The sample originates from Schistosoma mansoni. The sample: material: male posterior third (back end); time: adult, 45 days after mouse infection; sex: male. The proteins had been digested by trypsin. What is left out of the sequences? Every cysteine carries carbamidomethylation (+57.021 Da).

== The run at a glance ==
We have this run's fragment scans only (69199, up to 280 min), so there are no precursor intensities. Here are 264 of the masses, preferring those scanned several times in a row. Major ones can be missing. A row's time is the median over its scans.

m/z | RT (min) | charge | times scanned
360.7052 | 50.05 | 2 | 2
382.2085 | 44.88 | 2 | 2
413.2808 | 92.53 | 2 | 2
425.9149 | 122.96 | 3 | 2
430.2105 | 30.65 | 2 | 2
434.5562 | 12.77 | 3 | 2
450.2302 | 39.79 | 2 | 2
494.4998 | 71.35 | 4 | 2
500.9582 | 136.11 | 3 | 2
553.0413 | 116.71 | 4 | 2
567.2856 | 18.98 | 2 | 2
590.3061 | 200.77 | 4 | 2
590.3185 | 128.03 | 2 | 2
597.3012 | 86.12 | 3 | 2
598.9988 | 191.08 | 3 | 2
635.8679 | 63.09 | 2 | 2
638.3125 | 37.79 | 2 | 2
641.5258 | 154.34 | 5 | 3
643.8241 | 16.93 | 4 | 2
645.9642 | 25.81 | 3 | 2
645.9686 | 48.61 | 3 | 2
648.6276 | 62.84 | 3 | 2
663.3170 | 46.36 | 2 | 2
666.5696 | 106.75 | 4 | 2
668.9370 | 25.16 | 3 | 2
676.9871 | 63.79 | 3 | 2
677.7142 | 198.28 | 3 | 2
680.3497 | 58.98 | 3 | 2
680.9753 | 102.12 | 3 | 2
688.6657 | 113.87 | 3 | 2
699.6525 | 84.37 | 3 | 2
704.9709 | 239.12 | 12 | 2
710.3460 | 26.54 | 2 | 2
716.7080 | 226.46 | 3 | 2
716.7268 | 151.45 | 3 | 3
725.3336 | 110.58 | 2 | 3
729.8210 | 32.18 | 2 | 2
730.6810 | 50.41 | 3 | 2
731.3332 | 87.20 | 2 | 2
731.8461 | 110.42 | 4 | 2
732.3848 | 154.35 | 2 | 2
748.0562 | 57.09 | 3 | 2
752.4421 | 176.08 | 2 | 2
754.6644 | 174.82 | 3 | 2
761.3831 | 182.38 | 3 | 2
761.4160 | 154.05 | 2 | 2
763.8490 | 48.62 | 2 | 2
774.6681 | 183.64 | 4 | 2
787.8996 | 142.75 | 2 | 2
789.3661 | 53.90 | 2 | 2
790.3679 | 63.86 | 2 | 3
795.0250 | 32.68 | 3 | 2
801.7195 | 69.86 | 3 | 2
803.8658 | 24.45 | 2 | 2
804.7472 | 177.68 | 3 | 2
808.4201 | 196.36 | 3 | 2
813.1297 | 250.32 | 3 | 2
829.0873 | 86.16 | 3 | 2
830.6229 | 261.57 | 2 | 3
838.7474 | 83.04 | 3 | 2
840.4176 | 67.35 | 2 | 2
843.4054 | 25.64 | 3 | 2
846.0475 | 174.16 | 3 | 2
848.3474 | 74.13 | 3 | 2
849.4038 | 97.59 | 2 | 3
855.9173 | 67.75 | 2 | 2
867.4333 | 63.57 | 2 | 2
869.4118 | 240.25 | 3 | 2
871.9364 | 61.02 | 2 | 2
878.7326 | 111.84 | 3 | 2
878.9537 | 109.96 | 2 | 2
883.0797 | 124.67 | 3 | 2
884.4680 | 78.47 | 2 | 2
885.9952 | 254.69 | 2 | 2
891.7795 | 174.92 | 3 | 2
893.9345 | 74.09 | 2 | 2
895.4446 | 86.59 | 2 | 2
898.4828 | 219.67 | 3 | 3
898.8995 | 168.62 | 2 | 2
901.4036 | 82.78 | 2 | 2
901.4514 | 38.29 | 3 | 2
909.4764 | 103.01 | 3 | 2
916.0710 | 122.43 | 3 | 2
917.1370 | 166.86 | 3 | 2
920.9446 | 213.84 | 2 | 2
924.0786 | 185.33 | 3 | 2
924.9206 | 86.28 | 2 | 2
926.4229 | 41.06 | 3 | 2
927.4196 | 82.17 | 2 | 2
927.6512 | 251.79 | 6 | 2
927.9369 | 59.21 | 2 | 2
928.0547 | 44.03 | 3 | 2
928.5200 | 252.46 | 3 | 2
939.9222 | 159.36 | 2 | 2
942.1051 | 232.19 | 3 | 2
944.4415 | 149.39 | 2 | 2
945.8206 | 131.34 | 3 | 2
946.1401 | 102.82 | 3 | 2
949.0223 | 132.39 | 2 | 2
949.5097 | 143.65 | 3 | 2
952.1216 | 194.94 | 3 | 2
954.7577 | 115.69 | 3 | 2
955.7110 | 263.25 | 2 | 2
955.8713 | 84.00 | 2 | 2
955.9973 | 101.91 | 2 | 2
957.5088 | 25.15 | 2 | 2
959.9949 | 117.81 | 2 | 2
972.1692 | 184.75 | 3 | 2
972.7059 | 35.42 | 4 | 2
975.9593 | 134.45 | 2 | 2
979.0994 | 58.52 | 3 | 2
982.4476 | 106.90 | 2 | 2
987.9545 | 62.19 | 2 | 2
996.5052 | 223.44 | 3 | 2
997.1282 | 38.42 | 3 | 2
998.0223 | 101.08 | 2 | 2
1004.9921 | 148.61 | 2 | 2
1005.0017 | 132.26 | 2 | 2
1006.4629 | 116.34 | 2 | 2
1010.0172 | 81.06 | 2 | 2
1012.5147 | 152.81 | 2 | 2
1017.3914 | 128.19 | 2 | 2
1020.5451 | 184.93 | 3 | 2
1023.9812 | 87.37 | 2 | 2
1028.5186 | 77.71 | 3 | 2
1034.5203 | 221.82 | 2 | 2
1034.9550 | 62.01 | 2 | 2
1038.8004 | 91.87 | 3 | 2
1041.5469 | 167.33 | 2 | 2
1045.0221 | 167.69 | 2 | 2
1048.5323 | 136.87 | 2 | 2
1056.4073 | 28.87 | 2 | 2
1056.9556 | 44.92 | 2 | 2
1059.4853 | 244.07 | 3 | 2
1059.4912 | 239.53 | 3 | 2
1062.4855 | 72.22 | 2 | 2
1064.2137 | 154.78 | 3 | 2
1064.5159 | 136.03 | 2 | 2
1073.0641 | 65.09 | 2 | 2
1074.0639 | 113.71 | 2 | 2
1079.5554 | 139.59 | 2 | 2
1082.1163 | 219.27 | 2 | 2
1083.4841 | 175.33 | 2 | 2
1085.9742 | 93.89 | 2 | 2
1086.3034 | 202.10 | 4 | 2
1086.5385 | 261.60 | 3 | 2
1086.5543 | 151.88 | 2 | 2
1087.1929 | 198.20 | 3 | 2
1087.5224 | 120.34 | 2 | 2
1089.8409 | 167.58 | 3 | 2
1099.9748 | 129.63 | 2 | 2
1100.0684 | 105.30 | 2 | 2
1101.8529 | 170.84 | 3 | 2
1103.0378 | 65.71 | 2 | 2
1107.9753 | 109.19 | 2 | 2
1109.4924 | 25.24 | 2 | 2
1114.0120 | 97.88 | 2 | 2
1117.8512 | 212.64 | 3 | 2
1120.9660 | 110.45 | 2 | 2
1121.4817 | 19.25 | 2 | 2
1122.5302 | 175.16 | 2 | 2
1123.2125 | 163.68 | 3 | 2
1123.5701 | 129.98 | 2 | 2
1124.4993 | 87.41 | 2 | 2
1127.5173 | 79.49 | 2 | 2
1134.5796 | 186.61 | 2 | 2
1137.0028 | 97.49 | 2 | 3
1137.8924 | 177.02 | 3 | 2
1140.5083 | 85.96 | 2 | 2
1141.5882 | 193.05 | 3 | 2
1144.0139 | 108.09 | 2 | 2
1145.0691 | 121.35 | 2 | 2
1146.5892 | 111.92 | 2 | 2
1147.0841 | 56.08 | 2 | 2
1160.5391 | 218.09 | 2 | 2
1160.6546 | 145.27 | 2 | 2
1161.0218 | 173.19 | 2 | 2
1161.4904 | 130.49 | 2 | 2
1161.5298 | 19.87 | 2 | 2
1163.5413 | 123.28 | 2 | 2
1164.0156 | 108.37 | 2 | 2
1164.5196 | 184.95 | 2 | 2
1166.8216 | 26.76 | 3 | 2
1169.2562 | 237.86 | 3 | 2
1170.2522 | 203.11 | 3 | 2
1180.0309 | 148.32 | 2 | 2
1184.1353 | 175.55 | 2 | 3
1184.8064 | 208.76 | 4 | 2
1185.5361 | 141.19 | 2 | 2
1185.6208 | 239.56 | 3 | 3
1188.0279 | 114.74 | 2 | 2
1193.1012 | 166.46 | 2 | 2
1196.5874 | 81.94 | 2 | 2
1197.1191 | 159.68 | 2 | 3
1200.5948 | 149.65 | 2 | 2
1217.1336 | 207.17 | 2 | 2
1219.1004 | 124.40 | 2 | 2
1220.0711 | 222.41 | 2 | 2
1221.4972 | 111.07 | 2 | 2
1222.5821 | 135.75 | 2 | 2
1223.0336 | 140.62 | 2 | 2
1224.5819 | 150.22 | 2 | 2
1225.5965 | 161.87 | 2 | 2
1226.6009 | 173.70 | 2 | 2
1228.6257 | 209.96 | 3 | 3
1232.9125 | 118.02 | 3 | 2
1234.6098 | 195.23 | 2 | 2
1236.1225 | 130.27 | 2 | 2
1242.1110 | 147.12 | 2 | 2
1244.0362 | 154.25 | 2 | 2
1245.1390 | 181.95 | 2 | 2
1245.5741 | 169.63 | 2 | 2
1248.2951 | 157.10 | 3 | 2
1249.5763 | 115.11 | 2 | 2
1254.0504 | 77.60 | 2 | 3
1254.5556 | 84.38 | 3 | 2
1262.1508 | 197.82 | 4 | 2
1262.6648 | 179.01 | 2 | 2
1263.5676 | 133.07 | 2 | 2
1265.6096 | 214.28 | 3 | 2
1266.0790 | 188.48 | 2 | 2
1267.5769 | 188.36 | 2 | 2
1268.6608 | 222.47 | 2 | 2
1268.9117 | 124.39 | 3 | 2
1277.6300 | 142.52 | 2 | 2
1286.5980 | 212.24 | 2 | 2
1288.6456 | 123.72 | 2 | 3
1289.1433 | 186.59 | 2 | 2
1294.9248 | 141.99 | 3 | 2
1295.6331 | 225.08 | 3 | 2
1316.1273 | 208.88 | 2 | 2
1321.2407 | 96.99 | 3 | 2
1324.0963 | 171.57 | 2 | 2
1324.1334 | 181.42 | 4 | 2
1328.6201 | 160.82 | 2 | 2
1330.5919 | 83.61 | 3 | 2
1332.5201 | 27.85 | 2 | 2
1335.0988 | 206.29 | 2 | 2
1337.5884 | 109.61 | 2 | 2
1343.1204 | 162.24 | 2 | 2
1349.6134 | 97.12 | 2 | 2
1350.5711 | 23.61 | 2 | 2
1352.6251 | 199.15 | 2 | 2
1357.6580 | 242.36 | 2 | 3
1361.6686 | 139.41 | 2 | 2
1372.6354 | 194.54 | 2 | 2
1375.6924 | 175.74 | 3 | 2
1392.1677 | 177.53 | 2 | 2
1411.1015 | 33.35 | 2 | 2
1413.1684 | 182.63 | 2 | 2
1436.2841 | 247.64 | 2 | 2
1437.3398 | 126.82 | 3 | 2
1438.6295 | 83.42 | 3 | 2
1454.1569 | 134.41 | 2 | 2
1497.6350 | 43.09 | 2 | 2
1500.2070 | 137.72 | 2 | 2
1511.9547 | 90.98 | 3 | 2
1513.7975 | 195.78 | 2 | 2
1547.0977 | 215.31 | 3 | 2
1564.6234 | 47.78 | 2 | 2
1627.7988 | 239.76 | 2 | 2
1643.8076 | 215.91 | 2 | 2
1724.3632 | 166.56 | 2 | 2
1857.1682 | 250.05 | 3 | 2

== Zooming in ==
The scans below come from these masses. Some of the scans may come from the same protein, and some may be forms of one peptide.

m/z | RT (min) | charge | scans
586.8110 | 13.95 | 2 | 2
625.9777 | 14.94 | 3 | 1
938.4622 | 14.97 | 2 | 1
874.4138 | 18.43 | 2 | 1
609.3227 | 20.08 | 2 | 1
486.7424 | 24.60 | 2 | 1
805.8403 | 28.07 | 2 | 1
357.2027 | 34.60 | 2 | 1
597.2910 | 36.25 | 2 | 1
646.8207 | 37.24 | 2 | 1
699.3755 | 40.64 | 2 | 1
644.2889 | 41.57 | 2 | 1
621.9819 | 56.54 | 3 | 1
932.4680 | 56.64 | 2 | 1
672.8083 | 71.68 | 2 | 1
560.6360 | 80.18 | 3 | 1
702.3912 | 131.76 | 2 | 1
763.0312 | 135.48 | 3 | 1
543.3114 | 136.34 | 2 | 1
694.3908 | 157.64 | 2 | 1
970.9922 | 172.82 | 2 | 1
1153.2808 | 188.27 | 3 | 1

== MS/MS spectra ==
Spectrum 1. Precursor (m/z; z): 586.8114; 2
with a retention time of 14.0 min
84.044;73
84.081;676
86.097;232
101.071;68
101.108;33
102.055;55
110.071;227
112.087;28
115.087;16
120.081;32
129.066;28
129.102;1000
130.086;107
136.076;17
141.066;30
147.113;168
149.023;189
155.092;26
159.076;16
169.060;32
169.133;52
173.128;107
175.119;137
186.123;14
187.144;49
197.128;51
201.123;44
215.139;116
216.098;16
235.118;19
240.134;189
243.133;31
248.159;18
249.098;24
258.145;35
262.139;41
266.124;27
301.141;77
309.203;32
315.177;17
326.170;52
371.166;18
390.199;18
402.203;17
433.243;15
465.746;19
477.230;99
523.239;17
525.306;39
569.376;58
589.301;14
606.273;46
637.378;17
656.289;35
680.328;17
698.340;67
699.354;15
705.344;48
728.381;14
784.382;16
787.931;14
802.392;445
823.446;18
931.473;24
Ions assigned: 147.113 = y1 +K; 262.139 = y2 +D; 390.199 = y3 +Q; 477.230 = y4 +S; 606.273 = y5 +E; 705.344 = y6 +V; 802.392 = y7 +P; 465.746 = y8^2+ +K; 243.133 = b2 +LE; 129.102 = y1-H2O; 130.086 = y1-NH3; 784.382 = y7-H2O; 215.139 = a2; 326.170 = PVE internal; 656.289 = PVESQD internal; 84.044 = immonium E-H2O; 84.081 = immonium K-NH3; 86.097 = immonium L/I; 101.071 = immonium Q; 101.108 = immonium K; 102.055 = immonium E
First choice: LEKPVESQDK (prob. 99%)
Protein: Ubiquitin associated protein 2 (A0A5K4F6F3)

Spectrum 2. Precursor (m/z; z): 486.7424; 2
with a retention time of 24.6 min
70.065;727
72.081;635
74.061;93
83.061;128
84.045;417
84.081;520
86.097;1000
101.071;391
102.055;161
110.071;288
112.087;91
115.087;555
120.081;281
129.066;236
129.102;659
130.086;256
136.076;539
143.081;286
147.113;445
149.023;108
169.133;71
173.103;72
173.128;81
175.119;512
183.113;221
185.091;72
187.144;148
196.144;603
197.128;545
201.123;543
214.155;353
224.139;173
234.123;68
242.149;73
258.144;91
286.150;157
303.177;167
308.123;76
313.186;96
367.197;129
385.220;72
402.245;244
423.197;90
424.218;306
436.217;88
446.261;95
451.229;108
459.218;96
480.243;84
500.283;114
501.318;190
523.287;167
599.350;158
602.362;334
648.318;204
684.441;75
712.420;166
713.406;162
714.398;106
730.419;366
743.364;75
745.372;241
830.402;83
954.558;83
Ions assigned: 147.113 = y1 +K; 367.197 = y3 +GY; 424.218 = y4 +G; 523.287 = y5 +V; 743.364 = y7 +GY; 830.402 = y8 +S; 143.081 = b2 +AA; 129.102 = y1-H2O; 130.086 = y1-NH3; 115.087 = a2; 308.123 = SGY internal; 72.081 = immonium V; 84.081 = immonium K-NH3; 136.076 = immonium Y
First choice: AASGYVGGYK (prob. 99%)
Protein: P25 alpha-related (G4LUA3)

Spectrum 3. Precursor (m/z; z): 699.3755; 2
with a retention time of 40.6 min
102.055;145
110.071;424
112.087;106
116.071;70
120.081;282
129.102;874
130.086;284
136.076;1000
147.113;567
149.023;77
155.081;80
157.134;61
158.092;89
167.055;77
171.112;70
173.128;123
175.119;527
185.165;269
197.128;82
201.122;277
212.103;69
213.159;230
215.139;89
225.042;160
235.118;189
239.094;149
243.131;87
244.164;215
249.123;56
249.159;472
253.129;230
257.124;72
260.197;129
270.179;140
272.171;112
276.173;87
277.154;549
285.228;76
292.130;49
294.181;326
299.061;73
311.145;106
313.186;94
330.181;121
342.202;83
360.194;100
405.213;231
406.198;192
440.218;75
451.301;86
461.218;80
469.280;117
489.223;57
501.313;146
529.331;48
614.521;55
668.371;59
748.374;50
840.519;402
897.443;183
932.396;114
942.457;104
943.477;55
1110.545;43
Ions assigned: 175.119 = y1 +R; 501.313 = y4 +VNI; 942.457 = y8; 213.159 = b2 +VL; 668.371 = b6; 897.443 = b8 +ND; 1110.545 = b10 +VN; 158.092 = y1-NH3; 440.218 = b8-H2O^2+; 185.165 = a2; 112.087 = immonium R-NH3
First choice: VLSRPDNDVNIR (prob. 90%)
Protein: Ubiquitin associated protein 2 (A0A5K4F6F3)

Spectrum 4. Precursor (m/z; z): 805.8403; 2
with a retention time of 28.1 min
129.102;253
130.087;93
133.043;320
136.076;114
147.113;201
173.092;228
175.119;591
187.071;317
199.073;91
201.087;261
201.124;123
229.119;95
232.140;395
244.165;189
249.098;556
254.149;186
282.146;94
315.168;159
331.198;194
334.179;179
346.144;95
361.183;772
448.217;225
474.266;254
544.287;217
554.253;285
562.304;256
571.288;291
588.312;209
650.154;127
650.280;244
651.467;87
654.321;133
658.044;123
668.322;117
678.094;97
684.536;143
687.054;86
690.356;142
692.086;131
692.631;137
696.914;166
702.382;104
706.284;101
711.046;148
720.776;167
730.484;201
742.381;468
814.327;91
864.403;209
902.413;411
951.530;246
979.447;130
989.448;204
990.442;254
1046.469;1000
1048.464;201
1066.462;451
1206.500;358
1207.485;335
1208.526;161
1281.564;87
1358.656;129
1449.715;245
Ions assigned: 175.119 = y1 +R; 448.217 = y4 +ASD; 650.280 = y6 +SD; 864.403 = y8 +TL; 979.447 = y9 +D; 1066.462 = y10 +S; 1281.564 = y12 +SQ; 201.087 = b2 +AE; 1048.464 = b10; 173.092 = a2
First choice: AEESQSDTLSDASDR (prob. 99%)
Protein: 4'-phosphopantetheine phosphatase (G4VQ30)

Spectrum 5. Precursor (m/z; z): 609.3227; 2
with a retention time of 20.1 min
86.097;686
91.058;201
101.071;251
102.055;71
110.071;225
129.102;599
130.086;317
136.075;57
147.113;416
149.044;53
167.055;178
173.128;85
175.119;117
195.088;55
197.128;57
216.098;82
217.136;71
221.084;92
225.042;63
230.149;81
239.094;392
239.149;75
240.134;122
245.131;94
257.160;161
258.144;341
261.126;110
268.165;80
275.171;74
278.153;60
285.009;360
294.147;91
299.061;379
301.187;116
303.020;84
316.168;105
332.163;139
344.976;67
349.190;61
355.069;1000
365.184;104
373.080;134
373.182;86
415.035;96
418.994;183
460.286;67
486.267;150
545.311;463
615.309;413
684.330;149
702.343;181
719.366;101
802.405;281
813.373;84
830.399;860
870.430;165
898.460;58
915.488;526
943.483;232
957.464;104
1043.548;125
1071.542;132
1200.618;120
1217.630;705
Ions assigned: 147.113 = y1 +K; 275.171 = y2 +Q; 373.182 = b3 +RSE; 486.267 = b4 +I; 615.309 = b5 +E; 702.343 = b6 +S; 830.399 = b7 +Q; 943.483 = b8 +I; 1071.542 = b9 +Q; 129.102 = y1-H2O; 130.086 = y1-NH3; 257.160 = y2-H2O; 258.144 = y2-NH3; 684.330 = b6-H2O; 813.373 = b7-NH3; 802.405 = a7; 915.488 = a8; 1043.548 = a9; 86.097 = immonium L/I; 101.071 = immonium Q; 102.055 = immonium E
First choice: RSEIESQIQK (prob. 90%)
Protein: V-type proton ATPase subunit G (G4LYK6)

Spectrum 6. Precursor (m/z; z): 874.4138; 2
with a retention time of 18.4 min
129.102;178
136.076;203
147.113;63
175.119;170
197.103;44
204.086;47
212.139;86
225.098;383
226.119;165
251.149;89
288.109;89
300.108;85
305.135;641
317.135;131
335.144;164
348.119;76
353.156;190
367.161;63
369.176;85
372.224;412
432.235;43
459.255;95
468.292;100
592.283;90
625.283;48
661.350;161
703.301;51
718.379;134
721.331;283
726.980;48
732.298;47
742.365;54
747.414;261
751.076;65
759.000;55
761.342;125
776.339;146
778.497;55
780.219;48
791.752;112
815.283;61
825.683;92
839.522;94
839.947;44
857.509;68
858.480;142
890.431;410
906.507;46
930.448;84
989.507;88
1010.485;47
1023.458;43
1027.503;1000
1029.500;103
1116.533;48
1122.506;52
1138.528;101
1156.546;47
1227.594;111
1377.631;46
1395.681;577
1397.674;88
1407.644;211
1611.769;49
Ions assigned: 147.113 = y1 +K; 372.224 = y3 +PQ; 459.255 = y4 +S; 661.350 = y6 +TT; 930.448 = y9 +GPD; 1027.503 = y10 +P; 1156.546 = y11 +E; 1227.594 = y12 +A; 1395.681 = y14 +PA; 225.098 = b2 +HS; 353.156 = b3 +Q; 592.283 = b6 +PAA; 721.331 = b7 +E; 129.102 = y1-H2O; 1010.485 = y10-NH3; 1138.528 = y11-H2O; 335.144 = b3-H2O; 197.103 = a2; 226.119 = QP internal; 367.161 = PGPD internal; 369.176 = PAAE internal
First choice: HSQPAAEPGPDTTSPQK (prob. 99%)
Protein: Ubiquitin associated protein 2 (A0A5K4F6F3)

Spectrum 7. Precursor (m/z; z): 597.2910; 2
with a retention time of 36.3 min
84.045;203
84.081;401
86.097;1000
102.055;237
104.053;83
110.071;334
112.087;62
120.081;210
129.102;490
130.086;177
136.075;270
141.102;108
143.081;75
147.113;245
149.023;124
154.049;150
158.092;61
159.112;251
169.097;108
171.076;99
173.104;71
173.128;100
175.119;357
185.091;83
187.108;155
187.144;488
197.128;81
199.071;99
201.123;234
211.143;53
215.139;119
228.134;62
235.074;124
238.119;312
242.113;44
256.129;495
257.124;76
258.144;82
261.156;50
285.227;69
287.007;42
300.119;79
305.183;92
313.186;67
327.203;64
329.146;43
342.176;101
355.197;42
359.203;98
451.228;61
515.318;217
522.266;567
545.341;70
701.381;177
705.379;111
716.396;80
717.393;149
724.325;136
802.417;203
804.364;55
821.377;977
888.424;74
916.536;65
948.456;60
Ions assigned: 175.119 = y1 +R; 359.203 = y3 +PS; 522.266 = y4 +Y; 724.325 = y6 +SD; 821.377 = y7 +P; 187.108 = b2 +VS; 158.092 = y1-NH3; 342.176 = y3-NH3; 169.097 = b2-H2O; 256.129 = b3-H2O; 355.197 = b4-H2O; 159.112 = a2; 300.119 = PSD internal; 112.087 = immonium R-NH3; 136.075 = immonium Y
First choice: VSSVPSDYPSR (prob. 99%)
Protein: Ubiquitin associated protein 2 (A0A5K4F6F3)

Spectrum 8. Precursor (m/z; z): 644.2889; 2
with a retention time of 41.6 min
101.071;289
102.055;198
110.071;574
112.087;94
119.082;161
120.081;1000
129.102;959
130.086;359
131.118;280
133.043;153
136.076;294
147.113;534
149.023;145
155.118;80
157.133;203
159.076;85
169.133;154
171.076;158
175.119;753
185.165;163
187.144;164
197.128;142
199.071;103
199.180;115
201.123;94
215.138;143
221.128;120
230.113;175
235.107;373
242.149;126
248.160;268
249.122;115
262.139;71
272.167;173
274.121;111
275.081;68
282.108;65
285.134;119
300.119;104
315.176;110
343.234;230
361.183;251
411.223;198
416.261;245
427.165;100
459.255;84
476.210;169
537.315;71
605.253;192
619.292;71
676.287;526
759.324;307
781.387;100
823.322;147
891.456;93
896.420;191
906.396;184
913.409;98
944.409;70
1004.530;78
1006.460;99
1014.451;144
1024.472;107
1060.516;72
Ions assigned: 147.113 = y1 +K; 248.160 = y2 +T; 411.223 = y3 +Y; 913.409 = y7; 1014.451 = y8 +T; 274.121 = b2 +IC; 129.102 = y1-H2O; 130.086 = y1-NH3; 133.043 = immonium C(cam); 136.076 = immonium Y
First choice: ICTDCNIYTK (prob. 99%)
Protein: P25 alpha-related (G4LUA3)
Probable second peptide in the scan: ESTFM[Oxidation]AEDADR, charge 2, m/z 644.26; its peaks: 175.119 = y1; 361.183 = y3; 476.210 = y4; 605.253 = y5; 676.287 = y6; 823.322 = y7

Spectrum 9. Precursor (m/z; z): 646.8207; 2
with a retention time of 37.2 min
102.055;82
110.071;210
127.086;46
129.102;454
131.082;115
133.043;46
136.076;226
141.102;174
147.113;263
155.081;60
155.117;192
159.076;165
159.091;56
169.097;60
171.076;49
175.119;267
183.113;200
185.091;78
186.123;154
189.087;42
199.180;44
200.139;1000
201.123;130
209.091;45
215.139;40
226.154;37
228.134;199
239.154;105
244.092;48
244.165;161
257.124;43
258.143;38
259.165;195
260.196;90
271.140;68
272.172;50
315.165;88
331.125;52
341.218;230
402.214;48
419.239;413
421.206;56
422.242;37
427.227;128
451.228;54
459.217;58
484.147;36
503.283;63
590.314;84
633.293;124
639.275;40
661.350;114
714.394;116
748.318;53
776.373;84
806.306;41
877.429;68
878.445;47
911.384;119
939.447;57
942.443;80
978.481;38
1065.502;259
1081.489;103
Ions assigned: 147.113 = y1 +K; 260.196 = y2 +I; 503.283 = y4 +NE; 590.314 = y5 +S; 661.350 = y6 +A; 776.373 = y7 +D; 877.429 = y8 +T; 978.481 = y9 +T; 1065.502 = y10 +S; 228.134 = b2 +NI; 315.165 = b3 +S; 129.102 = y1-H2O; 200.139 = a2; 331.125 = SNE internal; 102.055 = immonium E
First choice: NISTTDASNEIK (prob. 99%)
Protein: P25 alpha-related (G4LUA3)

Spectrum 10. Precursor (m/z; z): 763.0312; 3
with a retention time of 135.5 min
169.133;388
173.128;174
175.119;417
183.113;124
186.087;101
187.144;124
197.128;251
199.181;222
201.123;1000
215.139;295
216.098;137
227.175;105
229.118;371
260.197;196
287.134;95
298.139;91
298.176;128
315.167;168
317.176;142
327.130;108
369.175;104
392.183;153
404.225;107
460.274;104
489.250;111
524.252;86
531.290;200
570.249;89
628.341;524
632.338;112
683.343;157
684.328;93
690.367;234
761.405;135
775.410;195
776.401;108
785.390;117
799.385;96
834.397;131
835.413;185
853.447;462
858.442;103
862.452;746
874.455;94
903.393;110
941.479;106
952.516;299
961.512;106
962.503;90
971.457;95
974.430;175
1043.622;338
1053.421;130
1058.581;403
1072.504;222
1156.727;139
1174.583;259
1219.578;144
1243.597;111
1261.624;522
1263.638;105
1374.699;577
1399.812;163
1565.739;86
Ions assigned: 175.119 = y1 +R; 404.225 = y4 +AAS; 632.338 = y6 +LD; 834.397 = y8 +SD; 971.457 = y9 +H; 1072.504 = y10 +T; 1219.578 = y11 +F; 227.175 = b2 +IL; 199.181 = a2
First choice: ILNYGGYSSLFTHSDLDAASR (prob. 90%)
Protein: Interleukin enhancer binding factor, putative (A0A3Q0KND6)

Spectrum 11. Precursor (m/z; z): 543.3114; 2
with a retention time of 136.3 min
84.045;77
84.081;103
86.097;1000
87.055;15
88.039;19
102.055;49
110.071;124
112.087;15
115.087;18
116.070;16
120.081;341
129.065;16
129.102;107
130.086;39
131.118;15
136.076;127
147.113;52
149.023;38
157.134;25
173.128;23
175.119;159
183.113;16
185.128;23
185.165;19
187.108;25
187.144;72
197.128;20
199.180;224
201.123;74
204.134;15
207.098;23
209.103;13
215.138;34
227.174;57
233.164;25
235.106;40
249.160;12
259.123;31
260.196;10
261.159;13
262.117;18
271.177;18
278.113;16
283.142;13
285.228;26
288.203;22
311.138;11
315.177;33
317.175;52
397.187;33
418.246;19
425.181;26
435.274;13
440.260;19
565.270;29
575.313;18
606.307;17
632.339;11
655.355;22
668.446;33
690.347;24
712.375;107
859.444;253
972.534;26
Ions assigned: 175.119 = y1 +R; 288.203 = y2 +I; 435.274 = y3 +F; 655.355 = y5 +GY; 712.375 = y6 +G; 859.444 = y7 +F; 972.534 = y8 +I; 227.174 = b2 +II; 271.177 = y2-NH3; 418.246 = y3-NH3; 199.180 = a2; 233.164 = IF-CO internal; 261.159 = IF internal; 262.117 = FGG internal; 278.113 = GGY internal; 283.142 = YF-CO internal; 311.138 = YF internal; 425.181 = FGGY internal; 86.097 = immonium L/I; 112.087 = immonium R-NH3; 120.081 = immonium F; 136.076 = immonium Y
First choice: IIFGGYFIR (prob. 99%)
Protein: 4'-phosphopantetheine phosphatase (G4VQ30)

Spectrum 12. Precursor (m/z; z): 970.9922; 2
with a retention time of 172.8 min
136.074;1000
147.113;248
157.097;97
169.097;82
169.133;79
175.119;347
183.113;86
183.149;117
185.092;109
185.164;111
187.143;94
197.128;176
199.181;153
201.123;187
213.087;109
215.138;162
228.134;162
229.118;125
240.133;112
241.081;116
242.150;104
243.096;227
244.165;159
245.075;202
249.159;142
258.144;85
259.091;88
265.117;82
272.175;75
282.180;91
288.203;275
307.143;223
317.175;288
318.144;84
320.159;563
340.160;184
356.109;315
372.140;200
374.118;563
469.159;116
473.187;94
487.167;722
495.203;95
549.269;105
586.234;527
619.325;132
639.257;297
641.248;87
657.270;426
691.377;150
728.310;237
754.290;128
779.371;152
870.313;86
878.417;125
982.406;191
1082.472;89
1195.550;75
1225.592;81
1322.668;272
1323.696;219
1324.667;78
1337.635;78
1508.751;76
Ions assigned: 147.113 = y1 +K; 691.377 = y6; 1322.668 = y12; 1508.751 = y13 +W; 157.097 = b2 +GV; 320.159 = b3 +Y; 619.325 = b5 +IW; 136.074 = immonium Y
First choice: GVYIWPSGNIYSGTWLK (prob. 90%)
Protein: Putative junctophilin (G4VRF7)

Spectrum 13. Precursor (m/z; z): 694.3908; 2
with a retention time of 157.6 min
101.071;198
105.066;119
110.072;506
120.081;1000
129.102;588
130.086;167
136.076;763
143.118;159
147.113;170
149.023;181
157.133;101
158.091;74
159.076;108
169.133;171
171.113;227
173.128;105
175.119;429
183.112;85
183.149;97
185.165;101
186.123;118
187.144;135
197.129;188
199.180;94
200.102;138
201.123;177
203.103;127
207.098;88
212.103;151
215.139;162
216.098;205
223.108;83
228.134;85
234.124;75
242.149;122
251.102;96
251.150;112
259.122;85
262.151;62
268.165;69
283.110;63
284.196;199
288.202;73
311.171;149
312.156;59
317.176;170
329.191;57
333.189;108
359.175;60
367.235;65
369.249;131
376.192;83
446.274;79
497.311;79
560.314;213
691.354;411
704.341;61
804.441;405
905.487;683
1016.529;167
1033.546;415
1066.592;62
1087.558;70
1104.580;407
Ions assigned: 175.119 = y1 +R; 262.151 = y2 +S; 333.189 = y3 +A; 446.274 = y4 +L; 560.314 = y5 +N; 691.354 = y6 +M; 804.441 = y7 +L; 905.487 = y8 +T; 1033.546 = y9 +Q; 1104.580 = y10 +A; 171.113 = b2 +LG; 284.196 = b3 +I; 158.091 = y1-NH3; 1087.558 = y10-NH3; 143.118 = a2; 242.149 = GIA internal; 359.175 = LMN internal; 101.071 = immonium Q
First choice: LGIAQTLMNLASR (prob. 99%)
Protein: N-terminal amino-acid N(alpha)-acetyltransferase NatA (A0A5K4EDV6)

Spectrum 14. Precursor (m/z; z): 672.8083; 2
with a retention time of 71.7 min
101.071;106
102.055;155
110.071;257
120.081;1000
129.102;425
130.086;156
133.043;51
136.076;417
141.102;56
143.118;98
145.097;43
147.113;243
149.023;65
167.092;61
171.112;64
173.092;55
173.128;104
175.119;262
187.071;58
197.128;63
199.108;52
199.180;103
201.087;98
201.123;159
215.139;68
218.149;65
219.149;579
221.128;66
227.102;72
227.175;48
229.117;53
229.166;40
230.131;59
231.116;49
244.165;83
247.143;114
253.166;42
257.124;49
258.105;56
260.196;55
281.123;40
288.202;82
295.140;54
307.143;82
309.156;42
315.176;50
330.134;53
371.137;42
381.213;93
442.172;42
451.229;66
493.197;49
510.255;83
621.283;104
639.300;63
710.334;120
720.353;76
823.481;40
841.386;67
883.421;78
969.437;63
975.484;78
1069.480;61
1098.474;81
Ions assigned: 147.113 = y1 +K; 218.149 = y2 +A; 381.213 = y3 +Y; 510.255 = y4 +E; 639.300 = y5 +E; 710.334 = y6 +A; 841.386 = y7 +M; 969.437 = y9 +GA; 1098.474 = y10 +E; 247.143 = b2 +FV; 129.102 = y1-H2O; 130.086 = y1-NH3; 201.123 = y2-NH3; 621.283 = y5-H2O; 219.149 = a2; 173.092 = AE-CO internal; 187.071 = EG internal; 201.087 = AE internal; 229.117 = VE internal; 102.055 = immonium E; 120.081 = immonium F; 136.076 = immonium Y
First choice: FVEGAMAEEYAK (prob. 99%)
Protein: P25 alpha-related (G4LUA3)

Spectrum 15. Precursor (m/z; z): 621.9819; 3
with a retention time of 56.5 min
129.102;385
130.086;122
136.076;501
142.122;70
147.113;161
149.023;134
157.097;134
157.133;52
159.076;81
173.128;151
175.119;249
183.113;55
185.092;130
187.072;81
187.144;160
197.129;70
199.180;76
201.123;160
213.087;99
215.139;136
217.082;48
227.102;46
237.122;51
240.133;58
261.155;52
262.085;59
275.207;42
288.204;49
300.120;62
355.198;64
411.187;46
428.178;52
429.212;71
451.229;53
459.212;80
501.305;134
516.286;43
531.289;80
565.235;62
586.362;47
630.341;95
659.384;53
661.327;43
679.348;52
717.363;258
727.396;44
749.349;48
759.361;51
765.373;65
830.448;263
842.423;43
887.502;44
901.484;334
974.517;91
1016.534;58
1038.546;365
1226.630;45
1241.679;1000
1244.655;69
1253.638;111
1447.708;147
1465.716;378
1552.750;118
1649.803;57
Ions assigned: 175.119 = y1 +R; 516.286 = y4 +LNN; 717.363 = y6 +SN; 830.448 = y7 +L; 901.484 = y8 +A; 1038.546 = y9 +H; 1253.638 = y11 +SQ; 1465.716 = y13 +PD; 1552.750 = y14 +S; 1649.803 = y15 +P; 215.139 = b2 +LT; 1447.708 = y13-H2O; 197.129 = b2-H2O; 187.144 = a2; 300.120 = SPD internal; 428.178 = PDSQ internal; 429.212 = SNLN internal; 565.235 = PDSQH internal
First choice: LTPSPDSQHALSNLNNR (prob. 99%)
Protein: Interleukin enhancer binding factor, putative (A0A3Q0KND6)

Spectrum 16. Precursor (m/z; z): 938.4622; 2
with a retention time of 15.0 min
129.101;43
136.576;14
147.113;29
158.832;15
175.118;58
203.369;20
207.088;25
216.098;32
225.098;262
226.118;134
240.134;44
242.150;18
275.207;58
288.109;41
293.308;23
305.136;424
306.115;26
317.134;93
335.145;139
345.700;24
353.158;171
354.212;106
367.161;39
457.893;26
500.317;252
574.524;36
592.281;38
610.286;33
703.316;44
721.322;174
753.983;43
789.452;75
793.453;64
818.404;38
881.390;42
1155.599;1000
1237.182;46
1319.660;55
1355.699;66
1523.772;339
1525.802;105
Relative to scan 6, this peptide measures about 128.10 Da heavier. Shared peaks include scan 6's b2, b3, b6, b7 and y1. Shifted by that mass: scan 6's y3 to 500.317 (y4 here), y6 to 789.452 (y7 here), y10 to 1155.599 (y11 here), y12 to 1355.699 (y13 here), y14 to 1523.772 (y15 here).
Ions assigned: 147.113 = y1 +K; 275.207 = y2 +K; 500.317 = y4 +PQ; 789.452 = y7 +TTS; 1155.599 = y11; 1355.699 = y13 +AE; 1523.772 = y15 +PA; 225.098 = b2 +HS; 353.158 = b3 +Q; 592.281 = b6 +PAA; 721.322 = b7 +E; 129.101 = y1-H2O; 207.088 = b2-H2O; 335.145 = b3-H2O; 703.316 = b7-H2O; 216.098 = SQ internal; 226.118 = QP internal; 240.134 = PAA internal; 354.212 = PQK internal; 367.161 = PGPD internal
First choice: HSQPAAEPGPDTTSPQKK (prob. 99%)
Protein: Ubiquitin associated protein 2 (A0A5K4F6F3)

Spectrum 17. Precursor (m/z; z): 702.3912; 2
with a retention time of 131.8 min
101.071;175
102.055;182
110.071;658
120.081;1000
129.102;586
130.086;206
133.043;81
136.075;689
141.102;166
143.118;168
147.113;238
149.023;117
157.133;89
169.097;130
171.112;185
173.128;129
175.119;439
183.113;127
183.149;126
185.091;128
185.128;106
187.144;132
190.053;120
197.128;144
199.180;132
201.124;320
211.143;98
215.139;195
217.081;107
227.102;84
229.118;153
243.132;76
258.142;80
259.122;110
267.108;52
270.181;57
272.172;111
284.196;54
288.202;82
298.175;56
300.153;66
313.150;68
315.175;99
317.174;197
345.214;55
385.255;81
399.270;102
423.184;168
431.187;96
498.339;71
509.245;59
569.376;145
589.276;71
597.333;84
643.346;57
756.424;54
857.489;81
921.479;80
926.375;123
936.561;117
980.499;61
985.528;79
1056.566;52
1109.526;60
Against scan 13, this peptide measures about 16.00 Da heavier. The peaks in common include that scan's b2, b3 and y1. Shifted by that mass: scan 13's y8 to 921.479.
Ions assigned: 175.119 = y1 +R; 921.479 = y8; 171.112 = b2 +LG; 284.196 = b3 +I; 315.175 = y3-H2O; 857.489 = y8-CH4SO; 143.118 = a2; 101.071 = immonium Q
First choice: LGIAQTLM[Oxidation]NLASR (prob. 90%)
Protein: N-terminal amino-acid N(alpha)-acetyltransferase NatA (A0A5K4EDV6)

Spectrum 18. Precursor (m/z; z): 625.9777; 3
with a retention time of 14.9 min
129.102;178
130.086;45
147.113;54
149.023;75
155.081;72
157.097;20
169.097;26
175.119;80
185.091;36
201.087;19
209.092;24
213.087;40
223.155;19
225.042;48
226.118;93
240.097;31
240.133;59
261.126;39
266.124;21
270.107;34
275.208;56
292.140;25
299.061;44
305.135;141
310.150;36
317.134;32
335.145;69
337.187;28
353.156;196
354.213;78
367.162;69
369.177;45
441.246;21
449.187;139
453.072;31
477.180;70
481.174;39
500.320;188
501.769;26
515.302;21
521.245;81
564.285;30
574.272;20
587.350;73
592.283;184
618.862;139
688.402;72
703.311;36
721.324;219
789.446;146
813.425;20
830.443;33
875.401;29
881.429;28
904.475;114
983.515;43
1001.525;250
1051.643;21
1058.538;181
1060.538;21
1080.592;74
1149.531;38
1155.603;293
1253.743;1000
Same neutral mass as scan 16, in a different charge state and at about the same time. Shared peaks include scan 16's b3, b6, b7, y1, y2, y4, y7 and y11.
Ions assigned: 147.113 = y1 +K; 275.208 = y2 +K; 500.320 = y4 +PQ; 587.350 = y5 +S; 688.402 = y6 +T; 789.446 = y7 +T; 904.475 = y8 +D; 1001.525 = y9 +P; 1058.538 = y10 +G; 1155.603 = y11 +P; 353.156 = b3 +HSQ; 521.245 = b5 +PA; 261.126 = b5^2+; 592.283 = b6 +A; 721.324 = b7 +E; 875.401 = b9 +PG; 129.102 = y1-H2O; 130.086 = y1-NH3; 983.515 = y9-H2O; 335.145 = b3-H2O; 574.272 = b6-H2O; 703.311 = b7-H2O; 564.285 = a6; 155.081 = PG internal; 157.097 = SP-CO internal; 169.097 = PA internal; 185.091 = SP internal; 201.087 = AE internal; 213.087 = PD internal; 226.118 = QP internal; 240.133 = PAA internal; 270.107 = GPD internal; 354.213 = PQK internal; 367.162 = PGPD internal; 369.177 = PAAE internal; 441.246 = SPQK internal
First choice: HSQPAAEPGPDTTSPQKK (prob. 99%)
Protein: Ubiquitin associated protein 2 (A0A5K4F6F3)

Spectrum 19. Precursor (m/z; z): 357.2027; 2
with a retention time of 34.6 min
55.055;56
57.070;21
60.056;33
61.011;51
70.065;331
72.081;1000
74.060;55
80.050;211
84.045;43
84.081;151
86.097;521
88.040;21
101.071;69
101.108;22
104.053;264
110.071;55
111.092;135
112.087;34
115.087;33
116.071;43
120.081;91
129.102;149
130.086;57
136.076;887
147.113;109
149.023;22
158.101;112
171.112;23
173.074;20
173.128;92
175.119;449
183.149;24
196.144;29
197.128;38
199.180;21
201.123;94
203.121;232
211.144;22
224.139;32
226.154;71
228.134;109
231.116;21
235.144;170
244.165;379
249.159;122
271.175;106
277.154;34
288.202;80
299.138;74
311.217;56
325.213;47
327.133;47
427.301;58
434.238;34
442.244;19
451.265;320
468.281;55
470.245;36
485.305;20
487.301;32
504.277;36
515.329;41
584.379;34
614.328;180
Ions assigned: none made
First choice: no reliable match

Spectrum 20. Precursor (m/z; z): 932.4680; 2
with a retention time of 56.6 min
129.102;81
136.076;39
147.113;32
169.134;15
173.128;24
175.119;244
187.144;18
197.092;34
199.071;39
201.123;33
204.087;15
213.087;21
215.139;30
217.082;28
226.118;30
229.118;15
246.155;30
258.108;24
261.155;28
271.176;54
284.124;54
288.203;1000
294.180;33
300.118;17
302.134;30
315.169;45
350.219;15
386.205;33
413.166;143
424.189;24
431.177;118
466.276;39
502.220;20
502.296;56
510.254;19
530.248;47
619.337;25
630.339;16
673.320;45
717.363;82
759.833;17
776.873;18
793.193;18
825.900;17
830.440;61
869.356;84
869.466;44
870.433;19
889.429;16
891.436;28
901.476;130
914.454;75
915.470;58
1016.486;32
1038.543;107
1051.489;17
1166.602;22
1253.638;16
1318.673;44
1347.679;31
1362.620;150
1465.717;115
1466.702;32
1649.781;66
The same neutral mass as scan 15, at another charge and at about the same time. Shared peaks include scan 15's y1, y6, y7, y8, y9, y11, y13 and y15.
Ions assigned: 175.119 = y1 +R; 630.339 = y5; 717.363 = y6 +S; 830.440 = y7 +L; 901.476 = y8 +A; 1038.543 = y9 +H; 1166.602 = y10 +Q; 1253.638 = y11 +S; 1465.717 = y13 +PD; 776.873 = y14^2+ +S; 1649.781 = y15 +P; 215.139 = b2 +LT; 294.180 = b3-H2O; 1016.486 = b10-H2O; 187.144 = a2; 300.118 = SPD internal; 386.205 = ALSN internal
First choice: LTPSPDSQHALSNLNNR (prob. 99%)
Protein: Interleukin enhancer binding factor, putative (A0A3Q0KND6)

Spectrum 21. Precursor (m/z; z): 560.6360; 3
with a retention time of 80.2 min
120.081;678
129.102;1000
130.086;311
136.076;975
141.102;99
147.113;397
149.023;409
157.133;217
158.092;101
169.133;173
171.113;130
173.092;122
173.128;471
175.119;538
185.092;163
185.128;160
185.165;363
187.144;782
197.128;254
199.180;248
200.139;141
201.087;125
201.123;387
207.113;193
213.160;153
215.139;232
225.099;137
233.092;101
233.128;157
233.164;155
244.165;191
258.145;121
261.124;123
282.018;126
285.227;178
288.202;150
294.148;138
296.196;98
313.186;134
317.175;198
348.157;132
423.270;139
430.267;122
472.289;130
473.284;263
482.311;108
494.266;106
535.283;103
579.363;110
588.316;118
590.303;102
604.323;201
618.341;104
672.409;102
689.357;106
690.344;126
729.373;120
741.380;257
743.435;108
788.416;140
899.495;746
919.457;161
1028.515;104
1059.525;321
Ions assigned: 175.119 = y1 +R; 288.202 = y2 +L; 473.284 = y4 +QG; 689.357 = y6 +TD; 899.495 = y8 +PI; 1059.525 = y9 +C; 213.160 = b2 +VL; 158.092 = y1-NH3; 690.344 = y12-NH3^2+; 185.165 = a2
First choice: VLAISHCPITDQGLR (prob. 99%)
Protein: Putative fbxl20 (A0A3Q0KJI4)

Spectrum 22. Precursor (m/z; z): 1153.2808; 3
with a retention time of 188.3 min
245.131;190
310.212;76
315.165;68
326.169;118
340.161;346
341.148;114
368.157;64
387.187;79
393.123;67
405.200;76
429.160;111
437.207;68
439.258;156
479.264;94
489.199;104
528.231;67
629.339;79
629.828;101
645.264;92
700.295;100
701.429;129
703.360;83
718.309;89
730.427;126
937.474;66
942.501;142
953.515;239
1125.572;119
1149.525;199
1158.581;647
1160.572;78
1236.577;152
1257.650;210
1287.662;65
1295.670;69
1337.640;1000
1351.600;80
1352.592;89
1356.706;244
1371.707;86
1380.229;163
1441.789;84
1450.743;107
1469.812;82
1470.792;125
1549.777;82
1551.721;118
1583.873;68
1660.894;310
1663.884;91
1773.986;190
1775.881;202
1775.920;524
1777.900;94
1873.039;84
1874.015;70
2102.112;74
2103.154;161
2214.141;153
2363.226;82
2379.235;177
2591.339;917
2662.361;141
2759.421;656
Ions assigned: none made
First choice: no reliable match

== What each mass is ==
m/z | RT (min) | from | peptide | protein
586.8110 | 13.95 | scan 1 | LEKPVESQDK | Ubiquitin associated protein 2 (A0A5K4F6F3)
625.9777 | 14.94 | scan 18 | HSQPAAEPGPDTTSPQKK | Ubiquitin associated protein 2 (A0A5K4F6F3)
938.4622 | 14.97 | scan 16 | HSQPAAEPGPDTTSPQKK | Ubiquitin associated protein 2 (A0A5K4F6F3)
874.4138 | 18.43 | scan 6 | HSQPAAEPGPDTTSPQK | Ubiquitin associated protein 2 (A0A5K4F6F3)
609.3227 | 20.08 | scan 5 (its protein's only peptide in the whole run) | RSEIESQIQK | V-type proton ATPase subunit G (G4LYK6) (rests on one peptide)
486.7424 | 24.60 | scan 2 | AASGYVGGYK | P25 alpha-related (G4LUA3)
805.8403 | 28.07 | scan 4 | AEESQSDTLSDASDR | 4'-phosphopantetheine phosphatase (G4VQ30)
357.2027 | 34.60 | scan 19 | unknown | -
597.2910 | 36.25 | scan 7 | VSSVPSDYPSR | Ubiquitin associated protein 2 (A0A5K4F6F3)
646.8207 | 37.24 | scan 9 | NISTTDASNEIK | P25 alpha-related (G4LUA3)
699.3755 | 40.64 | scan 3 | VLSRPDNDVNIR | Ubiquitin associated protein 2 (A0A5K4F6F3)
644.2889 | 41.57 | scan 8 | ICTDCNIYTK | P25 alpha-related (G4LUA3)
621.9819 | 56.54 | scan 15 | LTPSPDSQHALSNLNNR | Interleukin enhancer binding factor, putative (A0A3Q0KND6)
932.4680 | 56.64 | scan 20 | LTPSPDSQHALSNLNNR | Interleukin enhancer binding factor, putative (A0A3Q0KND6)
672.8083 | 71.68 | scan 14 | FVEGAMAEEYAK | P25 alpha-related (G4LUA3)
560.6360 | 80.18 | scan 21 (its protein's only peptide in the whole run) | VLAISHCPITDQGLR | Putative fbxl20 (A0A3Q0KJI4) (rests on one peptide)
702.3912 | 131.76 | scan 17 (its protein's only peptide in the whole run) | LGIAQTLM[Oxidation]NLASR | N-terminal amino-acid N(alpha)-acetyltransferase NatA (A0A5K4EDV6) (rests on one peptide)
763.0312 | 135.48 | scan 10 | ILNYGGYSSLFTHSDLDAASR | Interleukin enhancer binding factor, putative (A0A3Q0KND6)
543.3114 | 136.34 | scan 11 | IIFGGYFIR | 4'-phosphopantetheine phosphatase (G4VQ30)
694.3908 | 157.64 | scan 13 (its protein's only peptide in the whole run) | LGIAQTLMNLASR | N-terminal amino-acid N(alpha)-acetyltransferase NatA (A0A5K4EDV6) (rests on one peptide)
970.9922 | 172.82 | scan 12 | GVYIWPSGNIYSGTWLK | Putative junctophilin (G4VRF7)
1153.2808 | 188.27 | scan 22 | unknown | -

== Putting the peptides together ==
- Scans 1, 3, 6, 7, 16 and 18: 5 peptides of Ubiquitin associated protein 2 (A0A5K4F6F3). These scans cover residues 44-55, 114-131, 137-146 and 427-437 of its 905 residues.
- Scans 2, 8, 9 and 14: 4 peptides of P25 alpha-related (G4LUA3). These scans cover residues 30-39, 69-80, 83-94 and 155-164 of its 173 residues.
- Scans 4 and 11: 2 peptides of 4'-phosphopantetheine phosphatase (G4VQ30). These scans cover residues 316-324 and 521-535 of its 841 residues.
- Scans 10, 15 and 20: 2 peptides of Interleukin enhancer binding factor, putative (A0A3Q0KND6). These scans cover residues 57-73 and 317-337 of its 401 residues.